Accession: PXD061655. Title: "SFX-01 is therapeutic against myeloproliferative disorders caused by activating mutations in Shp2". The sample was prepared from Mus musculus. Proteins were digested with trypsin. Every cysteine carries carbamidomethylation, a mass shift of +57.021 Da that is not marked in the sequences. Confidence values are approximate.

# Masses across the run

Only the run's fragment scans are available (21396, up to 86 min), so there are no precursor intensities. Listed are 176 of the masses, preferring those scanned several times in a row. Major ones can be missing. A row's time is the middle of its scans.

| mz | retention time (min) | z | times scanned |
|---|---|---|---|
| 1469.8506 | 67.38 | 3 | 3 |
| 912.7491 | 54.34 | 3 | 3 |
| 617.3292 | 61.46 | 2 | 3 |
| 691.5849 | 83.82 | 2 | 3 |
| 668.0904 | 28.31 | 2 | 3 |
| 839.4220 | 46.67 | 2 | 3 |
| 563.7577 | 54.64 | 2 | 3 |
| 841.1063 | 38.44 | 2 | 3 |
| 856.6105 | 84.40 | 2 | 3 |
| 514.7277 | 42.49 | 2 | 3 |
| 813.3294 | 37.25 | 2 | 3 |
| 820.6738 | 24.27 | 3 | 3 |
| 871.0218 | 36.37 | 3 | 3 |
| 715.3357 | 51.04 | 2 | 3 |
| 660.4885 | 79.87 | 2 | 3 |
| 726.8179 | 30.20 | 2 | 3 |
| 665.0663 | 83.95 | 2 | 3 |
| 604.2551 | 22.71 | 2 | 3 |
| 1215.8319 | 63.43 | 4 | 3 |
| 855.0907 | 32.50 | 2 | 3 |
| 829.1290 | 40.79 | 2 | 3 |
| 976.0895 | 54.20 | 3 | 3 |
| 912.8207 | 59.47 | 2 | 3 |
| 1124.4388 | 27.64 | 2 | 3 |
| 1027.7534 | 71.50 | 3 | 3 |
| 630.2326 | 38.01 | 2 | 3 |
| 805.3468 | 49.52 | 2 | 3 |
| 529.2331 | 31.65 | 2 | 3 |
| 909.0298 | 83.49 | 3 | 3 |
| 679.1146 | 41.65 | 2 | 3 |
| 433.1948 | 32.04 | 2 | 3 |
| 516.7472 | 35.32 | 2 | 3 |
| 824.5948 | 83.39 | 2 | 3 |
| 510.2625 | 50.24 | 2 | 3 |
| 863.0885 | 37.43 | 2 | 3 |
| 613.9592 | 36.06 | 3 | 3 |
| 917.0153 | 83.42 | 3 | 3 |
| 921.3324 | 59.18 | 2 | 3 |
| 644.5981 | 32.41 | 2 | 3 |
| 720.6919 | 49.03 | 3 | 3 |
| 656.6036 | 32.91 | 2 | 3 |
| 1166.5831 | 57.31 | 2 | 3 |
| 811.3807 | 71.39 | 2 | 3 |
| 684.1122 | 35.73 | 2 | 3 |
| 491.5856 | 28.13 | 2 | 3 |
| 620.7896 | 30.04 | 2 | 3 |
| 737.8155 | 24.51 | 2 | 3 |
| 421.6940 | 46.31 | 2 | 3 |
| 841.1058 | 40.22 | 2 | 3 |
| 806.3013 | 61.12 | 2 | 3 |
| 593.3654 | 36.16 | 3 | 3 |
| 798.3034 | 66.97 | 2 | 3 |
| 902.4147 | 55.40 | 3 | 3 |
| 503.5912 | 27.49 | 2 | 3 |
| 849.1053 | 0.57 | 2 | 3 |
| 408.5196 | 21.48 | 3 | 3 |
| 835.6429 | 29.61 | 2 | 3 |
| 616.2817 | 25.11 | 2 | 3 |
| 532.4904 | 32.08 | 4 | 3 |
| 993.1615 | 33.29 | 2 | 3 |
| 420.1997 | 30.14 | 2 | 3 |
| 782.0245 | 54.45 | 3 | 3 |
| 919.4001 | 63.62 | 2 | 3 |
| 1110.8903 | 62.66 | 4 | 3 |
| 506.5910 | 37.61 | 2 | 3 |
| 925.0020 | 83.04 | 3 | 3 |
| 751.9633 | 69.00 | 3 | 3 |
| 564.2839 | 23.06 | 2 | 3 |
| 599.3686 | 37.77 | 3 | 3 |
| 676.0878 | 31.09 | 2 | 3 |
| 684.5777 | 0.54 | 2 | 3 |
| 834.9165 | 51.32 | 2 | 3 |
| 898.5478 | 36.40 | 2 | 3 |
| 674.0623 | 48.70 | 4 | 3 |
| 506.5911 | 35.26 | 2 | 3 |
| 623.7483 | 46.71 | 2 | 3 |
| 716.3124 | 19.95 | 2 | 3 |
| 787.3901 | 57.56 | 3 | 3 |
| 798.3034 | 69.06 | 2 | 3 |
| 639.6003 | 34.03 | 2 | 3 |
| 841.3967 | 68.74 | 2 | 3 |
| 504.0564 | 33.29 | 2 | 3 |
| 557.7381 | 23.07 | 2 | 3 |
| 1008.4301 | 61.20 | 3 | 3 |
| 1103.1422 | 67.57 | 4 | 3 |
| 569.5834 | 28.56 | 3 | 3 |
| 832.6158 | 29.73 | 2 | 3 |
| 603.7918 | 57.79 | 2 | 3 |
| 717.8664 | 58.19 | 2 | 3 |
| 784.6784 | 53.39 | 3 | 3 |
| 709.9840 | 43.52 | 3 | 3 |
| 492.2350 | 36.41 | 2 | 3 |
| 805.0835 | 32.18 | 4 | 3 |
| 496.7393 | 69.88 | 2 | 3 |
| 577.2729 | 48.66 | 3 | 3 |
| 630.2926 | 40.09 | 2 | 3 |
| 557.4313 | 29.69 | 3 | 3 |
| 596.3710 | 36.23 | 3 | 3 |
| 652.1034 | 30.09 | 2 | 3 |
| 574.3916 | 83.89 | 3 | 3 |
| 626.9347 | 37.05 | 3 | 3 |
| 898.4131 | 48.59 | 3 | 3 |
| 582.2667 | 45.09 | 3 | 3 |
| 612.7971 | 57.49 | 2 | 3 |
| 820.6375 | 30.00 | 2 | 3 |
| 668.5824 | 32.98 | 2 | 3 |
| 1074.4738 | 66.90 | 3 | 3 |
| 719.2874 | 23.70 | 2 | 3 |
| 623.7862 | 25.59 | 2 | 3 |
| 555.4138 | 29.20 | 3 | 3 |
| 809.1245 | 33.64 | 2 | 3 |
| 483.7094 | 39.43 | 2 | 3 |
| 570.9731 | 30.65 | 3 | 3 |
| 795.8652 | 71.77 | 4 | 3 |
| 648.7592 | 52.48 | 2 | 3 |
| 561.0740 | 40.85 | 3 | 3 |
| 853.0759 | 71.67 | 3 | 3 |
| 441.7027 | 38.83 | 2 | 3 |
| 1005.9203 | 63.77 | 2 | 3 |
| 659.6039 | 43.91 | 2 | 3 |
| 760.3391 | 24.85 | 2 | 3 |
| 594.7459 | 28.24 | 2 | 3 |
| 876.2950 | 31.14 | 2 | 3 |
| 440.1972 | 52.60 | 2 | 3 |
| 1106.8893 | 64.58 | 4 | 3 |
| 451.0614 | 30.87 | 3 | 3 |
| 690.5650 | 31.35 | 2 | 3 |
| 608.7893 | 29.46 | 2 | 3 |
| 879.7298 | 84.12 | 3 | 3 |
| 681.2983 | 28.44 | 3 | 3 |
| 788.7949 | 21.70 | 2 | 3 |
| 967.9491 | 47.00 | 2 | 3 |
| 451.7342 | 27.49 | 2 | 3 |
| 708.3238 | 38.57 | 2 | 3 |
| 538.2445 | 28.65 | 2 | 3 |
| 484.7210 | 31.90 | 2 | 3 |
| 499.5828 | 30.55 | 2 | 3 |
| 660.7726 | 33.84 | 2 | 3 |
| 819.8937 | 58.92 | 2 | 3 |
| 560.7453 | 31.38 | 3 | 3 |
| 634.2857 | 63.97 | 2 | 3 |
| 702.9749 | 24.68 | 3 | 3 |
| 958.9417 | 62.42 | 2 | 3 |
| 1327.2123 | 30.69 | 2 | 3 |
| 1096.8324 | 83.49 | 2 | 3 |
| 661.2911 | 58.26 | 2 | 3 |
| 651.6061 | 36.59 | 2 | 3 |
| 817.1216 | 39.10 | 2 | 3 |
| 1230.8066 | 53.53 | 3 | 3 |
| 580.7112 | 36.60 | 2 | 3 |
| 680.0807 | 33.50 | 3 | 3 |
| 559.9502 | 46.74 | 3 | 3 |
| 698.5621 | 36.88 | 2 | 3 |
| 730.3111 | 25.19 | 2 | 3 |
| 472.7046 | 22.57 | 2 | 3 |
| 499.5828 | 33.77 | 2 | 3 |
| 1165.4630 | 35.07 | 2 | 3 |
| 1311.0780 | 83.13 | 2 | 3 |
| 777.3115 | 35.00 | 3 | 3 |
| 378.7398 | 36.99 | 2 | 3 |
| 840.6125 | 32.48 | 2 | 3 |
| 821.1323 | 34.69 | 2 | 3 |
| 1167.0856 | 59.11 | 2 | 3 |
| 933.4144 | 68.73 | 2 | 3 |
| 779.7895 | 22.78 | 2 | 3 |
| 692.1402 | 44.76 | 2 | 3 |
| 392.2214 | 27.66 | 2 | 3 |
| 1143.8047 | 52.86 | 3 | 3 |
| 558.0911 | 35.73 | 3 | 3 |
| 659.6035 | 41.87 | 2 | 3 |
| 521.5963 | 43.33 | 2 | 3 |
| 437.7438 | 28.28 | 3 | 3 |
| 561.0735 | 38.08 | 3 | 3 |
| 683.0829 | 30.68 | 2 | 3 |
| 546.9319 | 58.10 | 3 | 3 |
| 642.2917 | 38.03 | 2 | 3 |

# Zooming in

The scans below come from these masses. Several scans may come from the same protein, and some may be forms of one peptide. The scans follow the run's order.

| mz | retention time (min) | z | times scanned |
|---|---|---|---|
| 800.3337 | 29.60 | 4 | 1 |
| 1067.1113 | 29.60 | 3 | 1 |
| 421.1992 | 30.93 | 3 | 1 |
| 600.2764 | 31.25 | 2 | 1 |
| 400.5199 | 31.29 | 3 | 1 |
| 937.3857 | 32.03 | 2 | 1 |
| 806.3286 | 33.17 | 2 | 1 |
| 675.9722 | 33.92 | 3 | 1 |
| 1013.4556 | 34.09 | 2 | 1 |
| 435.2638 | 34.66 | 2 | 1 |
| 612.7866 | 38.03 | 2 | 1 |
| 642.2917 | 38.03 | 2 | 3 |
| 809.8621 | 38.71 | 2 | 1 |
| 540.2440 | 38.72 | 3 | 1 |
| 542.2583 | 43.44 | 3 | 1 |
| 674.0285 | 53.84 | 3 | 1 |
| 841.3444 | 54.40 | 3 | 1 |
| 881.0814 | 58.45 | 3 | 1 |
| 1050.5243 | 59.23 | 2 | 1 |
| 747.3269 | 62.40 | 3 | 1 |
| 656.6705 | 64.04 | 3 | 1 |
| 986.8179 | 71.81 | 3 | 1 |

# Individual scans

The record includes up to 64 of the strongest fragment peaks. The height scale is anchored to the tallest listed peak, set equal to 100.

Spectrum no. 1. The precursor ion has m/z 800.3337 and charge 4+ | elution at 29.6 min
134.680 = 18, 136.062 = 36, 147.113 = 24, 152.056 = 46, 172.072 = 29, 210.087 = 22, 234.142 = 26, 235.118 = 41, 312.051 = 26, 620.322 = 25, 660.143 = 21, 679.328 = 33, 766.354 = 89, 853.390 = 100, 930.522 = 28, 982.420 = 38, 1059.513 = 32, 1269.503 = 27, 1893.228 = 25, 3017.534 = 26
Annotation: [(147.11, "y1+"), (172.07, "b2+"), (234.14, "y2+"), (235.12, "int. PH"), (620.32, "b6+"), (679.33, "y6+"), (766.35, "y7+"), (853.39, "y8+"), (982.42, "y9+")]
Best candidate: GNLTPHPAACDKDGQTDS(ph)AAEESSSQETSK
Estimated confidence: 45%
Alternatives: GNLT(ph)PHPAACDKDGQTDSAAEESSSQETSK (25%); GNLTPHPAACDKDGQT(ph)DSAAEESSSQETSK (15%)
The site of the modification is ambiguous.
Source protein: Peregrin (Brpf1, B2RRD7)

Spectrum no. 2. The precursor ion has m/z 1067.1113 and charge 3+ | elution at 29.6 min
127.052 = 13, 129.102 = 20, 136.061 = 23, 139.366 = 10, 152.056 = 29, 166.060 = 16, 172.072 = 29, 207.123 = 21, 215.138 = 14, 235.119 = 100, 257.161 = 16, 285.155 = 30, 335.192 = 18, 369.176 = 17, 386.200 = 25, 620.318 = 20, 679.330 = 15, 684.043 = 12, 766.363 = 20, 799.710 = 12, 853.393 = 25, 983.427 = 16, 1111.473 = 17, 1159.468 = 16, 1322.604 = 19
Annotation: [(129.10, "y1-H2O+"), (172.07, "b2+"), (207.12, "int. PH-CO"), (215.14, "int. LT"), (235.12, "int. PH"), (257.16, "a3+"), (285.16, "b3+"), (335.19, "y3+"), (369.18, "b4-NH3+"), (386.20, "b4+"), (620.32, "b6+"), (679.33, "y6+"), (766.36, "y7+"), (853.39, "y8+"), (1111.47, "y10+")]
Best candidate: GNLTPHPAACDKDGQTDS(ph)AAEESSSQETSK picked at isotope +1
Estimated confidence: 65%
Alternatives: GNLTPHPAACDKDGQT(ph)DSAAEESSSQETSK picked at isotope +1 (25%)
The site of the modification is ambiguous.
Source protein: Peregrin (Brpf1, B2RRD7)

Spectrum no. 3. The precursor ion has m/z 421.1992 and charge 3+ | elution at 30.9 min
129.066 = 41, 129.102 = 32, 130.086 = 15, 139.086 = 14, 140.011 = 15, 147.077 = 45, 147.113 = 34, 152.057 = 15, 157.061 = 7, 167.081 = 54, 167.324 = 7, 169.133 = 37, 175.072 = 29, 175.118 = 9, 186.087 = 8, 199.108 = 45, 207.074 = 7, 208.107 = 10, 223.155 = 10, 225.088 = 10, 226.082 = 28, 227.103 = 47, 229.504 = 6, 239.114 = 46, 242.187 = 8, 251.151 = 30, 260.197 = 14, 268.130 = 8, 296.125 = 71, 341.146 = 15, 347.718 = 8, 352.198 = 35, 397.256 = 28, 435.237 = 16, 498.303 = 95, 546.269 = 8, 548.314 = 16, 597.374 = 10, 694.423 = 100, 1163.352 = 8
Annotation: [(129.10, "y1-H2O+"), (130.09, "y1-NH3+"), (147.08, "a2+"), (147.11, "y1+"), (157.06, "b2-H2O+"), (175.07, "b2+"), (242.19, "y2-H2O+"), (260.20, "y2+"), (341.15, "b4-H3PO4+"), (347.72, "y6++"), (352.20, "int. THL"), (397.26, "y3+"), (435.24, "int. PVTH"), (498.30, "y4+"), (597.37, "y5+"), (694.42, "y6+")]
Best candidate: SSS(ph)PEPVTHLK
Estimated confidence: 85%
Alternatives: SS(ph)SPEPVTHLK (10%)
The site of the modification is ambiguous.
Source protein: Rho GTPase-activating protein 1 (Arhgap1, Q5FWK3)

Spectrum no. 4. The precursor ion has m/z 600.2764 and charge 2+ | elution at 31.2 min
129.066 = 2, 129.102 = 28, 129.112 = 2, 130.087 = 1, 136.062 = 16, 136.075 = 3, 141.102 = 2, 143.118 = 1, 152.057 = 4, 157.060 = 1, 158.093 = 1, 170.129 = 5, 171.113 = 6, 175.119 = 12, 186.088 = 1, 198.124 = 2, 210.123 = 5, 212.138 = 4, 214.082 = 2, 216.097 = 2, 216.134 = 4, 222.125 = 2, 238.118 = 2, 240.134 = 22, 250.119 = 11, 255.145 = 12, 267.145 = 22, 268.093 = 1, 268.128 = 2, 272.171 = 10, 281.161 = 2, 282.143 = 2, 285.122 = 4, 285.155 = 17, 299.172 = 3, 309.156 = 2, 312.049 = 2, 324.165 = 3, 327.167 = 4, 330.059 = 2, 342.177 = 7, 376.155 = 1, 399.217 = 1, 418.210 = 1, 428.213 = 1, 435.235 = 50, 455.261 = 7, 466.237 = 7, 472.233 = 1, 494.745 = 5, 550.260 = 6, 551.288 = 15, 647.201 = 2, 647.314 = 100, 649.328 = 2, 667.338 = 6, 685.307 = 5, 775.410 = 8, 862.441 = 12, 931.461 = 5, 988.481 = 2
Annotation: [(129.11, "imm. R"), (136.08, "imm. Y"), (143.12, "a2+"), (158.09, "y1-NH3+"), (171.11, "b2+"), (175.12, "y1+"), (198.12, "int. SK-H2O"), (216.13, "int. SK"), (240.13, "b3-H3PO4+"), (255.15, "y2-NH3+"), (272.17, "y2+"), (327.17, "b4-H3PO4+"), (418.21, "y3-NH3+"), (428.21, "int. SKPD"), (435.24, "y3+"), (455.26, "b5-H3PO4+"), (466.24, "y8-H3PO4++"), (494.75, "y9-H3PO4++"), (550.26, "y4+"), (551.29, "prec-H3PO4++"), (647.31, "y5+"), (667.34, "b7-H3PO4+"), (775.41, "y6+"), (862.44, "y7+"), (931.46, "y8-H3PO4+"), (988.48, "y9-H3PO4+")]
Best candidate: LGS(ph)SKPDYPR
Estimated confidence: 98%
Alternatives: -
Source protein: CRKD-binding protein (Trem6l, Q6QX36)

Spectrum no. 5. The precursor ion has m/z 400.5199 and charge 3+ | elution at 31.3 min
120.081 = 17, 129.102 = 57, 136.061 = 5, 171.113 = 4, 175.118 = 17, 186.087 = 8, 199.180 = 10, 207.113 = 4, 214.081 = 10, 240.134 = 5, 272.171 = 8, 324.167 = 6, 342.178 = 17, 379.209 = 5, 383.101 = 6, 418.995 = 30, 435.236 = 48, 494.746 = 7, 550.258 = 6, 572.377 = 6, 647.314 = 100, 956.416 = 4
The same neutral mass as scan 4, in a different charge state and at about the same time. Recurring here: scan 4's b2+, y1+, y2+, y3+, y4+ and y5+.
Annotation: [(171.11, "b2+"), (175.12, "y1+"), (240.13, "b3-H3PO4+"), (272.17, "y2+"), (324.17, "y5++"), (379.21, "y6-H2O++"), (435.24, "y3+"), (494.75, "y9-H3PO4++"), (550.26, "y4+"), (647.31, "y5+")]
Best candidate: LGS(ph)SKPDYPR
Estimated confidence: 75%
Alternatives: LGSS(ph)KPDYPR (25%)
The site of the modification is ambiguous.
Source protein: CRKD-binding protein (Trem6l, Q6QX36)

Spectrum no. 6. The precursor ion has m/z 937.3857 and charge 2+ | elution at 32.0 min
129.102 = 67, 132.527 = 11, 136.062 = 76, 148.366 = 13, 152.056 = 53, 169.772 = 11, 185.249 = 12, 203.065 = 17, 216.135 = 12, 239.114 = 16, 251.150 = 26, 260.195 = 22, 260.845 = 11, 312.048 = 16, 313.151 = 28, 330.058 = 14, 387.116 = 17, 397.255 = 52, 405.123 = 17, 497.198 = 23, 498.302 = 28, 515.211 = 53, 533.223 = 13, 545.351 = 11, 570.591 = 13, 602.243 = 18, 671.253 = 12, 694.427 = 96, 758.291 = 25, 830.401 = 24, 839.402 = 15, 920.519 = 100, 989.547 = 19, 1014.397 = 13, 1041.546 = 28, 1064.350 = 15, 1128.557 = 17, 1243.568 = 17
Annotation: [(129.10, "y1-H2O+"), (203.07, "b2+"), (216.14, "int. SK"), (239.11, "int. TH"), (251.15, "int. HL"), (260.20, "y2+"), (387.12, "b4-H2O+"), (397.26, "y3+"), (405.12, "b4+"), (498.30, "y4+"), (515.21, "b5-H2O+"), (533.22, "b5+"), (602.24, "b6-H2O+"), (694.43, "y6+"), (920.52, "y8+"), (989.55, "y9-H3PO4+"), (1243.57, "y11-H3PO4+")]
Best candidate: SDDSKSS(ph)S(ph)PEPVTHLK
Estimated confidence: 45%
Alternatives: SDDSKS(ph)SS(ph)PEPVTHLK (45%)
The site of the modification is ambiguous.
Source protein: Rho GTPase-activating protein 1 (Arhgap1, Q5FWK3)

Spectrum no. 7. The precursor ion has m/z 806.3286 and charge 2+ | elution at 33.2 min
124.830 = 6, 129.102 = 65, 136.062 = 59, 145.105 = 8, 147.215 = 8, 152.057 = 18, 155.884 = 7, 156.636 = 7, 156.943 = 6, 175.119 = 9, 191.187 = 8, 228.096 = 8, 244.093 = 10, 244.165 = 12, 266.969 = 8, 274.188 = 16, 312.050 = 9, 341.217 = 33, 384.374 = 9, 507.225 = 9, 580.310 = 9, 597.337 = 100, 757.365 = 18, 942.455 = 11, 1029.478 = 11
Annotation: [(175.12, "y1+"), (228.10, "b3-H3PO4+"), (274.19, "y2+"), (580.31, "y5-NH3+"), (597.34, "y5+"), (757.37, "y6+"), (942.46, "y8+"), (1029.48, "y9+")]
Best candidate: ASS(ph)AGESNACPPEVR
Estimated confidence: 55%
Alternatives: AS(ph)SAGESNACPPEVR (35%); ASSAGES(ph)NACPPEVR (10%)
The site of the modification is ambiguous.
Source protein: Pleckstrin homology domain containing, family G (with RhoGef domain) member 1 (Plekhg1, A0A5F8MPP0)

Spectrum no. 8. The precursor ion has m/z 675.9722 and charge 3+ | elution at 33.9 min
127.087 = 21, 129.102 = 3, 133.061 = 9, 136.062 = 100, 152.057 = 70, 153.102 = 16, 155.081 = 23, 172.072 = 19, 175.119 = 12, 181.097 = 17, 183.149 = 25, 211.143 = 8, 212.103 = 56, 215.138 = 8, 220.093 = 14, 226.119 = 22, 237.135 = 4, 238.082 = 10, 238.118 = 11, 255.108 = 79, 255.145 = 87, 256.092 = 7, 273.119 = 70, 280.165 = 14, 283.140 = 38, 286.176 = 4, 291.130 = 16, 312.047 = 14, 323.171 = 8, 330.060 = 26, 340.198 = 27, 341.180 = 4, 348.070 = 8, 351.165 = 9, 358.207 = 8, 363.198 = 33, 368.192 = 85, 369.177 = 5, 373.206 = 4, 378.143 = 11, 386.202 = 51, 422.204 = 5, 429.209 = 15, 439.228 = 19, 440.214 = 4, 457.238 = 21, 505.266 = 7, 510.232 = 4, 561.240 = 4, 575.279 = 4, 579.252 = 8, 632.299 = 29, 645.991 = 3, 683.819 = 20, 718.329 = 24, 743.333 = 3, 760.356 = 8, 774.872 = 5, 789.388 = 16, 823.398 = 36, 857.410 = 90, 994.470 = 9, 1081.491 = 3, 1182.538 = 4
Annotation: [(127.09, "a2+"), (155.08, "b2+"), (175.12, "y1+"), (212.10, "b3+"), (226.12, "int. PGA"), (255.15, "a4+"), (283.14, "b4+"), (323.17, "int. PGAP"), (363.20, "y3+"), (378.14, "int. PIS(ph)"), (429.21, "y8++"), (510.23, "int. PSTSH"), (575.28, "y5+"), (632.30, "y6+"), (683.82, "y13++"), (718.33, "y14-H3PO4++"), (743.33, "y7-NH3+"), (760.36, "y7+"), (774.87, "y15-H3PO4++"), (823.40, "y16-H3PO4++"), (857.41, "y8+"), (994.47, "y9+"), (1081.49, "y10+"), (1182.54, "y11+")]
Best candidate: GPGAPIS(ph)PSTSHPQGPDSTR
Estimated confidence: 99%
Alternatives: -
Source protein: Rho GTPase activating protein 4 (Arhgap4, B1AUY3)

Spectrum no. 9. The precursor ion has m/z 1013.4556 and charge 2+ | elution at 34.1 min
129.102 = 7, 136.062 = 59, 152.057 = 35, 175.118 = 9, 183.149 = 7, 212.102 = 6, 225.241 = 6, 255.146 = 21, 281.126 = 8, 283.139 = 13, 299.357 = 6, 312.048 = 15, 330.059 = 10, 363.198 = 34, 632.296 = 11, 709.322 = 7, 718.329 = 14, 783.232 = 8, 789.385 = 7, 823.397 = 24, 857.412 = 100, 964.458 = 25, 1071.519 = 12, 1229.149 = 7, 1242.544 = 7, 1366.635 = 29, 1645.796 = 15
The same neutral mass as scan 8, at another charge and at about the same time. Recurring here: scan 8's b3+, b4+, y1+, y3+, y6+ and y8+.
Annotation: [(175.12, "y1+"), (212.10, "b3+"), (255.15, "a4+"), (283.14, "b4+"), (363.20, "y3+"), (632.30, "y6+"), (718.33, "y14-H3PO4++"), (823.40, "y16-H3PO4++"), (857.41, "y8+"), (964.46, "prec-H3PO4++"), (1071.52, "b12-H3PO4+"), (1366.64, "y13+"), (1645.80, "y16-H3PO4+")]
Best candidate: GPGAPIS(ph)PSTSHPQGPDSTR
Estimated confidence: 85%
Alternatives: -
Source protein: Rho GTPase activating protein 4 (Arhgap4, B1AUY3)

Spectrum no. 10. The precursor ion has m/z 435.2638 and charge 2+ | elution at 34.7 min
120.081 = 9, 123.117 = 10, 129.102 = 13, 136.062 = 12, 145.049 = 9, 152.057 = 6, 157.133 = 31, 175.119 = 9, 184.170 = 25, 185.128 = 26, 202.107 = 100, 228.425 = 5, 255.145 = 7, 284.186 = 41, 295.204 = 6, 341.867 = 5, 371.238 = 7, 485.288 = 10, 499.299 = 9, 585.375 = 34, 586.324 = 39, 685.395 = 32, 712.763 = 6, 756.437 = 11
Annotation: [(157.13, "a2+"), (175.12, "y1+"), (185.13, "b2+"), (255.15, "y2-NH3+"), (371.24, "y3+"), (499.30, "y4+"), (586.32, "y5+"), (685.40, "y6+"), (756.44, "y7+")]
Best candidate: LAVSQVPR
Estimated confidence: 98%
Alternatives: -
Source protein: Transketolase (Tkt, P40142)

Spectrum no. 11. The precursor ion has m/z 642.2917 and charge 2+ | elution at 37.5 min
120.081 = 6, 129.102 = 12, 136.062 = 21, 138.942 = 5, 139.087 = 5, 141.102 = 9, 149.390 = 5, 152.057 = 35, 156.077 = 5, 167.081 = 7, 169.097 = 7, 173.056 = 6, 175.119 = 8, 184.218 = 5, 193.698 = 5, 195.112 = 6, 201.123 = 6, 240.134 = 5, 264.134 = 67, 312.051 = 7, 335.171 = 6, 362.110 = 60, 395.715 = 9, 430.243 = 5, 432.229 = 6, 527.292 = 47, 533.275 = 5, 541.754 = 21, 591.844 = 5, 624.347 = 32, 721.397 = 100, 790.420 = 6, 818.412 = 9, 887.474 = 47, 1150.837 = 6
Annotation: no ion series assigned
Best candidate: unknown

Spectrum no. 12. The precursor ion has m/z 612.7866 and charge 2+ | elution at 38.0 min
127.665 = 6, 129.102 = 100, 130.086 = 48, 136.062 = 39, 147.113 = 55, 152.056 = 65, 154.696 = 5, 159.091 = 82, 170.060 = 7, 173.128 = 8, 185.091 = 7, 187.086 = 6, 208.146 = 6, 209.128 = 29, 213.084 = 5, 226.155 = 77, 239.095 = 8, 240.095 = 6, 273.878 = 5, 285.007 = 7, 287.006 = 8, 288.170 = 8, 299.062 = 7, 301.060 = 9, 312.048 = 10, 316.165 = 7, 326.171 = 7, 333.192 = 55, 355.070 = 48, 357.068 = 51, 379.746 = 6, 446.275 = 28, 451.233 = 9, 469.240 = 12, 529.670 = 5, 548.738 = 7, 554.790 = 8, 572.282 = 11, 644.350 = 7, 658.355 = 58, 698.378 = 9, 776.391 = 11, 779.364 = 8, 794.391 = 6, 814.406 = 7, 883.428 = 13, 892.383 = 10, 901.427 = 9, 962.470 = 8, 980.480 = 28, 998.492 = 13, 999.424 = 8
Annotation: [(129.10, "y1-H2O+"), (130.09, "y1-NH3+"), (147.11, "y1+"), (159.09, "imm. W"), (185.09, "int. PS"), (208.15, "b2-H2O+"), (209.13, "b2-NH3+"), (226.16, "b2+"), (316.17, "y2-NH3+"), (326.17, "int. PDL"), (333.19, "y2+"), (446.28, "y3+"), (469.24, "b5-H3PO4+"), (548.74, "y9++"), (658.36, "y5+"), (814.41, "y7-H3PO4+"), (892.38, "b8+"), (980.48, "b9-H3PO4+"), (998.49, "y9-H3PO4+"), (999.42, "y8+")]
Best candidate: KPSSS(ph)PDLWK
Estimated confidence: 70%
Alternatives: KPSS(ph)SPDLWK (15%); KPS(ph)SSPDLWK (10%)
The site of the modification is ambiguous.
Source protein: Chromosome alignment-maintaining phosphoprotein 1 (Champ1, Q8K327)

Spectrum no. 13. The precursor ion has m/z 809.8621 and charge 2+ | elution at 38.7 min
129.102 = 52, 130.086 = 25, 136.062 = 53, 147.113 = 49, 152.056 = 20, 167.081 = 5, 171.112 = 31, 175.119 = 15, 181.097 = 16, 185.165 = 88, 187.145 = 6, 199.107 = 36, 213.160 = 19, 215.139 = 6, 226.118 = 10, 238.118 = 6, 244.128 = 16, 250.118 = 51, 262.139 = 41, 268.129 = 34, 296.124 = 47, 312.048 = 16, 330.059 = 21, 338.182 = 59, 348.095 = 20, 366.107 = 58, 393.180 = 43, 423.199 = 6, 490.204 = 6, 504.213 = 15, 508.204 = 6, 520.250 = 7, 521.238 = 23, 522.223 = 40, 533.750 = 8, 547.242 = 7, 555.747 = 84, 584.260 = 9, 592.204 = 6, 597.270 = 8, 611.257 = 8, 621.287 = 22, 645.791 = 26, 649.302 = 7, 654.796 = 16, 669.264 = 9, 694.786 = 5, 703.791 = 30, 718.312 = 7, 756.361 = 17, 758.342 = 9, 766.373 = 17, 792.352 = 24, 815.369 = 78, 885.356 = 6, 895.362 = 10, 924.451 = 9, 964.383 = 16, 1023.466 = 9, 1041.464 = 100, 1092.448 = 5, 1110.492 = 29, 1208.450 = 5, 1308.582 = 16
Annotation: [(129.10, "y1-H2O+"), (130.09, "y1-NH3+"), (147.11, "y1+"), (171.11, "int. PT-CO"), (181.10, "int. PT-H2O"), (185.17, "a2+"), (199.11, "int. PT"), (213.16, "b2+"), (244.13, "y2-H2O+"), (262.14, "y2+"), (348.10, "int. PTS(ph)-H2O"), (366.11, "int. PTS(ph)"), (393.18, "y3+"), (423.20, "int. EGHV"), (504.21, "y4-H2O+"), (520.25, "int. PEGHV"), (521.24, "y9++"), (522.22, "y4+"), (555.75, "y10-H3PO4++"), (592.20, "int. PTS(ph)PE"), (621.29, "y5+"), (654.80, "y12-H3PO4++"), (694.79, "y12-H2O++"), (703.79, "y12++"), (758.34, "y6+"), (815.37, "y7+"), (1023.47, "y9-H2O+"), (1041.46, "y9+"), (1110.49, "y10-H3PO4+"), (1208.45, "y10+"), (1308.58, "y12-H3PO4+")]
Best candidate: LVPTS(ph)PEGHVEMDK
Estimated confidence: 99%
Alternatives: -
Source protein: Rho GTPase activating protein 4 (Arhgap4, B1AUY3)

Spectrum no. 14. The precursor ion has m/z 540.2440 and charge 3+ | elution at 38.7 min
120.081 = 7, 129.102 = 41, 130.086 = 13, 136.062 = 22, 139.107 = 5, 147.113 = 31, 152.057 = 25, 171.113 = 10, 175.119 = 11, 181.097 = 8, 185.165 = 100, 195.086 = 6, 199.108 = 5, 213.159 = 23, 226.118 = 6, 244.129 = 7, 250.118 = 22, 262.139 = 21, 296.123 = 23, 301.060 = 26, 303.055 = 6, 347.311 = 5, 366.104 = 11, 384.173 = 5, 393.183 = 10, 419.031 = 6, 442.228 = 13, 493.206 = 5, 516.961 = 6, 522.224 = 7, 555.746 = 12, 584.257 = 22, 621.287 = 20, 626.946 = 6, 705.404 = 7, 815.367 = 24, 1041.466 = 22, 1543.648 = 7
The same neutral mass as scan 13, in a different charge state and at about the same time. The peaks in common include scan 13's b2+, y1+, y2+, y3+, y4+, y5+, y7+ and y9+.
Annotation: [(129.10, "y1-H2O+"), (130.09, "y1-NH3+"), (147.11, "y1+"), (171.11, "int. PT-CO"), (181.10, "int. PT-H2O"), (185.17, "a2+"), (195.09, "int. GH"), (199.11, "int. PT"), (213.16, "b2+"), (244.13, "y2-H2O+"), (262.14, "y2+"), (366.10, "int. PTS(ph)"), (393.18, "y3+"), (522.22, "y4+"), (555.75, "y10-H3PO4++"), (621.29, "y5+"), (815.37, "y7+"), (1041.47, "y9+")]
Best candidate: LVPTS(ph)PEGHVEMDK
Estimated confidence: 98%
Alternatives: -
Source protein: Rho GTPase activating protein 4 (Arhgap4, B1AUY3)

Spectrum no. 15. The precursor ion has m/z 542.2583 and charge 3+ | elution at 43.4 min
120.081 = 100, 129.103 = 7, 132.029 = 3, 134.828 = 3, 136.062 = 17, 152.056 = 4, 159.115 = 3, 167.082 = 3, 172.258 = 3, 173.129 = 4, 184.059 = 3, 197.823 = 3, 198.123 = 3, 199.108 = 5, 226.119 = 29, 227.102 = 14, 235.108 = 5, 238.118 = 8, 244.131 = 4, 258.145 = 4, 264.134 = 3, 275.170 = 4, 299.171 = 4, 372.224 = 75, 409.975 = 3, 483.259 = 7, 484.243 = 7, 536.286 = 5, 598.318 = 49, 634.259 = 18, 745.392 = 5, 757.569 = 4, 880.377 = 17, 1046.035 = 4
Annotation: [(120.08, "imm. F"), (129.10, "y1-H2O+"), (198.12, "int. PQ-CO"), (199.11, "int. PE-CO"), (226.12, "int. PQ"), (227.10, "int. PE"), (258.15, "y2-NH3+"), (275.17, "y2+"), (299.17, "b3-H3PO4+"), (372.22, "y3+"), (483.26, "y4-H2O+"), (484.24, "y4-NH3+"), (598.32, "y5+"), (634.26, "b6-H2O+"), (745.39, "y6+"), (880.38, "b8+")]
Best candidate: KTS(ph)PASLDFPEPQK
Estimated confidence: 65%
Alternatives: KT(ph)SPASLDFPEPQK (15%); KTSPAS(ph)LDFPEPQK (5%)
The site of the modification is ambiguous.
Source protein: Chromosome alignment-maintaining phosphoprotein 1 (Champ1, Q8K327)

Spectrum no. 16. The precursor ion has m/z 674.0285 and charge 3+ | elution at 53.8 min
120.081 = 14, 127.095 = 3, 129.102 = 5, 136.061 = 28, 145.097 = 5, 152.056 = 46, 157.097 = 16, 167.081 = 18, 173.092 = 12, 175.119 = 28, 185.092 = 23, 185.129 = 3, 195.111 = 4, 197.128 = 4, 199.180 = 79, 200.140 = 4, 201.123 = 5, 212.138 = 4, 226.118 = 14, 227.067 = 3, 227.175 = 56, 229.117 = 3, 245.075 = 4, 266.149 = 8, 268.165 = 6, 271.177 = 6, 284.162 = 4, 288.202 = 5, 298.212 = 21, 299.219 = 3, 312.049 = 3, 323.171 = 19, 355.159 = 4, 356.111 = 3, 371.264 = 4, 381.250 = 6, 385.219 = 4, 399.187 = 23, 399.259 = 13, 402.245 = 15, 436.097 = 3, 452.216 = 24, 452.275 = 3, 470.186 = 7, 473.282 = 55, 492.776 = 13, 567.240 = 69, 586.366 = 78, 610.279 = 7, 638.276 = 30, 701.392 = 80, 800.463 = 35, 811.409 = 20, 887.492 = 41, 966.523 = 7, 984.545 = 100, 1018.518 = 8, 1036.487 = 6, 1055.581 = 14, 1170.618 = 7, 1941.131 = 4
Annotation: [(145.10, "int. AT-CO"), (157.10, "int. PS-CO"), (167.08, "int. PS-H2O"), (173.09, "int. AT"), (175.12, "y1+"), (185.09, "int. PS"), (185.13, "int. LA"), (195.11, "int. PP"), (199.18, "a2+"), (201.12, "int. DI-CO"), (226.12, "int. PQ"), (227.07, "int. ED-H2O"), (227.18, "b2+"), (229.12, "int. DI"), (245.08, "int. ED"), (266.15, "int. PSV-H2O"), (271.18, "y2-NH3+"), (284.16, "int. PSV"), (288.20, "y2+"), (298.21, "b3+"), (323.17, "int. PPQ"), (355.16, "int. PQE"), (371.26, "a4+"), (381.25, "b4-H2O+"), (385.22, "y3-NH3+"), (399.19, "int. PSVD"), (399.26, "b4+"), (402.25, "y3+"), (452.22, "int. PPQE"), (470.19, "int. PQED"), (473.28, "y4+"), (492.78, "y9++"), (567.24, "int. PPQED"), (586.37, "y5+"), (638.28, "int. PPQEDA"), (701.39, "y6+"), (800.46, "y7+"), (811.41, "y15++"), (887.49, "y8+"), (984.55, "y9+"), (1018.52, "b10-H2O+"), (1055.58, "y10+"), (1170.62, "y11+")]
Best candidate: ILATPPQEDAPSVDIANIR
Estimated confidence: 99%
Alternatives: -
Source protein: Transketolase (Tkt, P40142)

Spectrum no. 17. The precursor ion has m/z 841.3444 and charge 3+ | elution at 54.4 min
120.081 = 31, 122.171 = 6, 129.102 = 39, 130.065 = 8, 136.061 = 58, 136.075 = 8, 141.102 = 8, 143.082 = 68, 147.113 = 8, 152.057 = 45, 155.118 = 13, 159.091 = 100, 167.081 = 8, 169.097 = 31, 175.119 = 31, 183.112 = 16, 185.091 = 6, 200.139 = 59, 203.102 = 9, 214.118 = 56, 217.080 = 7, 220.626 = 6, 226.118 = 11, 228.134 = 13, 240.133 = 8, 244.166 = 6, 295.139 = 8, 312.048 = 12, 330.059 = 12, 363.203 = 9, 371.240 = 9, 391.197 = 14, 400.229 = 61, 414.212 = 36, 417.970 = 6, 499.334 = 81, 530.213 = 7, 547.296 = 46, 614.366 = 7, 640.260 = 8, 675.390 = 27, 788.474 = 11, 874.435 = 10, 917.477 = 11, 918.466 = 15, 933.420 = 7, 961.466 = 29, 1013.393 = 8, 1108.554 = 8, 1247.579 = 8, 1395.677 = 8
Annotation: [(120.08, "imm. F"), (129.10, "y1-H2O+"), (143.08, "b2+"), (147.11, "y1+"), (159.09, "imm. W"), (214.12, "b3+"), (363.20, "y6-H2O++"), (499.33, "y4+"), (614.37, "y5+"), (874.44, "y7+"), (961.47, "y8+"), (1108.55, "y9+"), (1395.68, "y12+")]
Best candidate: AAAAGDSDS(ph)WDADTFSMEDPVRK
Estimated confidence: 30%
Alternatives: AAAAGDS(ph)DSWDADTFSMEDPVRK (30%); AAAAGDSDSWDADT(ph)FSMEDPVRK (25%)
The site of the modification is ambiguous.
Source protein: Eukaryotic translation initiation factor 3 subunit J-A (Eif3j1, Q3UGC7) (or a close relative)

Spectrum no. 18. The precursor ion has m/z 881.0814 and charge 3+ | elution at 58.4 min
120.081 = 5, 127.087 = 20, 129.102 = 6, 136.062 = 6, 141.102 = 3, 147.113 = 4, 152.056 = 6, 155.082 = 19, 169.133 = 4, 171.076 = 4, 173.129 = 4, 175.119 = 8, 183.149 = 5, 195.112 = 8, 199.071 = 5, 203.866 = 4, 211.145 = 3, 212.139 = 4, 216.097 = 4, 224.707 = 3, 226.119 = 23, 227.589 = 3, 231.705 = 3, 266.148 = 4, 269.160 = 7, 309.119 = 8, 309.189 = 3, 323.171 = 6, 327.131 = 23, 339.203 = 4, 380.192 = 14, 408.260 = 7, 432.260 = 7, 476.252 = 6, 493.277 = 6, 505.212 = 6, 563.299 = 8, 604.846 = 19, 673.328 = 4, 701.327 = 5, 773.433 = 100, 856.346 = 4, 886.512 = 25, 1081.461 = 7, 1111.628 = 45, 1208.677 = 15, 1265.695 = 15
Annotation: [(127.09, "int. GP-CO"), (155.08, "int. GP"), (175.12, "y1+"), (183.15, "int. LP-CO"), (195.11, "int. PP"), (199.07, "b2-H2O+"), (211.15, "int. LP"), (216.10, "int. SQ"), (226.12, "int. PQ"), (323.17, "int. PPQ"), (327.13, "b3-H2O+"), (339.20, "int. PQL"), (380.19, "int. GPPQ"), (432.26, "y4+"), (563.30, "y5+"), (604.85, "y11++"), (773.43, "y7+"), (886.51, "y8+"), (1111.63, "y10+"), (1208.68, "y11+"), (1265.70, "y12+")]
Best candidate: ESQMTPSHGGS(ph)PVGPPQLPIMGSLR picked at isotope +1
Estimated confidence: 50%
Alternatives: ESQMT(ph)PSHGGSPVGPPQLPIMGSLR picked at isotope +1 (25%); ES(ph)QMTPSHGGSPVGPPQLPIMGSLR picked at isotope +1 (5%); ESQMTPS(ph)HGGSPVGPPQLPIMGSLR picked at isotope +1 (5%)
The site of the modification is ambiguous.
Source protein: Peregrin (Brpf1, B2RRD7)

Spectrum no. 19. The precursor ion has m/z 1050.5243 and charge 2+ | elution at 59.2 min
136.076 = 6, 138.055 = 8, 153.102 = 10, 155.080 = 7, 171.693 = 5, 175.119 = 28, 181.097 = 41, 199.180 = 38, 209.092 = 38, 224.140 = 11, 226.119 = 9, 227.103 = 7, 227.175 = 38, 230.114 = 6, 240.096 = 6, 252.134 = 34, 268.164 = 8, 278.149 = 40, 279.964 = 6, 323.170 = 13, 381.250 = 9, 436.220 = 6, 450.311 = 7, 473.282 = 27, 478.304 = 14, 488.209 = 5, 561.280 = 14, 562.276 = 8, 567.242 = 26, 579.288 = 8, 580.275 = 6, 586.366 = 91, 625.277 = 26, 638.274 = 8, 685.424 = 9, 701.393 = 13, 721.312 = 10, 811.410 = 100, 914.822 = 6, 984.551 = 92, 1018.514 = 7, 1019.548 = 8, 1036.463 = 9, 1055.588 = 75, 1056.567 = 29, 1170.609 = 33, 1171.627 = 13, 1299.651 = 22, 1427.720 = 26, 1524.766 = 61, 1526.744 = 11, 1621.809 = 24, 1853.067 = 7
Against scan 16, this peptide measures about 79.97 Da heavier. Shared peaks include that scan's y1+, y4+, y5+, y6+, y9+, y10+, y11+ and y15++.
Annotation: [(175.12, "y1+"), (199.18, "a2+"), (226.12, "int. PQ"), (227.18, "b2+"), (323.17, "int. PPQ"), (381.25, "b4-H3PO4+"), (473.28, "y4+"), (478.30, "b5-H3PO4+"), (567.24, "int. PPQED"), (586.37, "y5+"), (638.27, "int. PPQEDA"), (701.39, "y6+"), (811.41, "y15++"), (984.55, "y9+"), (1018.51, "b10-H3PO4+"), (1055.59, "y10+"), (1170.61, "y11+"), (1299.65, "y12+"), (1427.72, "y13+"), (1524.77, "y14+"), (1621.81, "y15+")]
Best candidate: ILAT(ph)PPQEDAPSVDIANIR
Estimated confidence: 99%
Alternatives: -
Source protein: Transketolase (Tkt, P40142)

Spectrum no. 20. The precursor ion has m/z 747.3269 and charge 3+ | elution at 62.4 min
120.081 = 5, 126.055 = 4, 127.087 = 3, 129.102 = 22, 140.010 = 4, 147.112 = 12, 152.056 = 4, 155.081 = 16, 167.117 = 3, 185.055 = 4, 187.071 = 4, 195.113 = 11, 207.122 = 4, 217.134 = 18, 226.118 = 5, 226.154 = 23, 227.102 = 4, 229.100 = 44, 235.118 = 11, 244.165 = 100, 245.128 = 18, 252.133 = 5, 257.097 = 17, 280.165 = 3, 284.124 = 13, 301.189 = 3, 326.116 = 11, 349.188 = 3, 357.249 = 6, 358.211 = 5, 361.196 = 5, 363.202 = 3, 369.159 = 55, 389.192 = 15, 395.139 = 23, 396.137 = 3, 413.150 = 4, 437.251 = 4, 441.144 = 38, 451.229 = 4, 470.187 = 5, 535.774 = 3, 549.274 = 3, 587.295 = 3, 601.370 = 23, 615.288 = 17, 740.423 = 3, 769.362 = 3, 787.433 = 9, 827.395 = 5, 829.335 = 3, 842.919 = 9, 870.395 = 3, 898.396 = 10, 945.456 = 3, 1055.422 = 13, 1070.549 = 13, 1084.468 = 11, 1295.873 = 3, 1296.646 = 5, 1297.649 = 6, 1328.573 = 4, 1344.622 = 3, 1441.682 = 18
Annotation: [(120.08, "imm. F"), (129.10, "y1-H2O+"), (147.11, "y1+"), (226.15, "y2-H2O+"), (244.17, "y2+"), (252.13, "int. PGP"), (284.12, "int. EPG"), (301.19, "y5++"), (357.25, "y3+"), (358.21, "int. PFI"), (389.19, "int. PGPH"), (470.19, "int. PGEGE"), (535.77, "y10++"), (601.37, "y5+"), (615.29, "int. PGPHPE"), (787.43, "y7+"), (842.92, "y16++"), (1070.55, "y10+"), (1296.65, "y12+"), (1297.65, "y12+ 13C")]
Best candidate: CLS(ph)DPGPHPEPGEGEPFIPK
Estimated confidence: 90%
Alternatives: -
Source protein: Sodium/hydrogen exchanger 1 (Slc9a1, Q61165)

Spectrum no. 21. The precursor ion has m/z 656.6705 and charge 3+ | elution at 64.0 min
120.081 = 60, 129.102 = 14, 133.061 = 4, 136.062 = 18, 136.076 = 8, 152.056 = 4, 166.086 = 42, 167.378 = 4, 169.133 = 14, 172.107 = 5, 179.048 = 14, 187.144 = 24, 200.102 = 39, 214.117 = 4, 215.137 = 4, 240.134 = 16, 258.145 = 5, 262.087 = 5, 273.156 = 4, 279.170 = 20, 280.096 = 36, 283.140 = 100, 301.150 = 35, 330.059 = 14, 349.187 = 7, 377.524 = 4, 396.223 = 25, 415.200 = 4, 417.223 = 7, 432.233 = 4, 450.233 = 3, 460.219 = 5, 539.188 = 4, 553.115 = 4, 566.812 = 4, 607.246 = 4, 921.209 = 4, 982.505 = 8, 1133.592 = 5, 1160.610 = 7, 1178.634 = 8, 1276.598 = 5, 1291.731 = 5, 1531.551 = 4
Annotation: no ion series assigned
Best candidate: not identified

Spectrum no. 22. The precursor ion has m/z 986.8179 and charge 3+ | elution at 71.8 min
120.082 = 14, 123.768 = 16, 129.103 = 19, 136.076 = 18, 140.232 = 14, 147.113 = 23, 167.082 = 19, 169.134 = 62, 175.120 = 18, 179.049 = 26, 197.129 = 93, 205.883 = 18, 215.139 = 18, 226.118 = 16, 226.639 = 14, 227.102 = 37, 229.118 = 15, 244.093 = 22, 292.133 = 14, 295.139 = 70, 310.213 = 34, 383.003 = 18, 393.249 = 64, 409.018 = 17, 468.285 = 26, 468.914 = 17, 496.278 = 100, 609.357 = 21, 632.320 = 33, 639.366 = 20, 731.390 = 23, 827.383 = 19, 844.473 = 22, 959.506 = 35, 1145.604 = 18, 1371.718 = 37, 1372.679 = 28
Annotation: [(129.10, "y1-H2O+"), (147.11, "y1+"), (310.21, "int. LPV"), (468.29, "a5+"), (496.28, "b5+"), (609.36, "b6+"), (632.32, "y5+"), (731.39, "y6+"), (844.47, "y7+"), (959.51, "y8+"), (1145.60, "y10+"), (1371.72, "y12+")]
Best candidate: ADLPVITIDPAS(ph)PQSPESVDLVNEELK picked at isotope +2
Estimated confidence: 45%
Alternatives: ADLPVITIDPASPQS(ph)PESVDLVNEELK picked at isotope +2 (40%)
The site of the modification is ambiguous.
Source protein: Sodium/hydrogen exchanger 1 (Slc9a1, Q61165)

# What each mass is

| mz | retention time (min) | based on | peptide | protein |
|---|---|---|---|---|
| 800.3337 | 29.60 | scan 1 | GNLTPHPAACDKDGQTDS(ph)AAEESSSQETSK (site uncertain) | Brpf1 |
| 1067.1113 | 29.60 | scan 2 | GNLTPHPAACDKDGQTDS(ph)AAEESSSQETSK picked at isotope +1 (site uncertain) | Brpf1 |
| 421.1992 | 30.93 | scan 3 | SSS(ph)PEPVTHLK (site uncertain) | Arhgap1 |
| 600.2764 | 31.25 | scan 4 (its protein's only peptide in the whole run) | LGS(ph)SKPDYPR | Trem6l (rests on one peptide) |
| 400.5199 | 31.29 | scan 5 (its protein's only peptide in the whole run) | LGS(ph)SKPDYPR (site uncertain) | Trem6l (rests on one peptide) |
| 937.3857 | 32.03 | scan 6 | SDDSKSS(ph)S(ph)PEPVTHLK (site uncertain) | Arhgap1 |
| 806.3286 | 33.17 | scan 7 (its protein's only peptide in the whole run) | ASS(ph)AGESNACPPEVR (site uncertain) | Plekhg1 (rests on one peptide) |
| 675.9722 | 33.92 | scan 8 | GPGAPIS(ph)PSTSHPQGPDSTR | Arhgap4 |
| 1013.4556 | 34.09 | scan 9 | GPGAPIS(ph)PSTSHPQGPDSTR | Arhgap4 |
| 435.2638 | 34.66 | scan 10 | LAVSQVPR | Tkt |
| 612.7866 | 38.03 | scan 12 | KPSSS(ph)PDLWK (site uncertain) | Champ1 |
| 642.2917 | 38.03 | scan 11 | unknown | - |
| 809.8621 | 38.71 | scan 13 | LVPTS(ph)PEGHVEMDK | Arhgap4 |
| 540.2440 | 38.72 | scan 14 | LVPTS(ph)PEGHVEMDK | Arhgap4 |
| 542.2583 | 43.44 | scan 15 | KTS(ph)PASLDFPEPQK (site uncertain) | Champ1 |
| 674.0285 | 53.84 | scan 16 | ILATPPQEDAPSVDIANIR | Tkt |
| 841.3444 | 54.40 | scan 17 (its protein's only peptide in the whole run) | AAAAGDSDS(ph)WDADTFSMEDPVRK (site uncertain) | Eif3j1 (or a close relative) (rests on one peptide) |
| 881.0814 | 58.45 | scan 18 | ESQMTPSHGGS(ph)PVGPPQLPIMGSLR picked at isotope +1 (site uncertain) | Brpf1 |
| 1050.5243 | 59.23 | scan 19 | ILAT(ph)PPQEDAPSVDIANIR | Tkt |
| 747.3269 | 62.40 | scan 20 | CLS(ph)DPGPHPEPGEGEPFIPK | Slc9a1 |
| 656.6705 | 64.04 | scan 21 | unknown | - |
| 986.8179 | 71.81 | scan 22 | ADLPVITIDPAS(ph)PQSPESVDLVNEELK picked at isotope +2 (site uncertain) | Slc9a1 |

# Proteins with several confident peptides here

- Scans 1, 2 and 18: 2 peptides of Peregrin (Brpf1, B2RRD7). These scans cover residues 841-870 and 914-938 of its 1212 residues.
- Scans 3 and 6: 2 peptides of Rho GTPase-activating protein 1 (Arhgap1, Q5FWK3). These scans cover residues 44-59 of its 439 residues.
- Scans 8, 9, 13 and 14: 2 peptides of Rho GTPase activating protein 4 (Arhgap4, B1AUY3). These scans cover residues 877-890 and 943-962 of its 965 residues.
- Scans 10, 16 and 19: 2 peptides of Transketolase (Tkt, P40142). These scans cover residues 284-302 and 587-594 of its 623 residues.
- Scans 12 and 15: 2 peptides of Chromosome alignment-maintaining phosphoprotein 1 (Champ1, Q8K327). These scans cover residues 430-439 and 446-459 of its 802 residues.
- Scans 20 and 22: 2 peptides of Sodium/hydrogen exchanger 1 (Slc9a1, Q61165). These scans cover residues 716-742 and 799-818 of its 820 residues.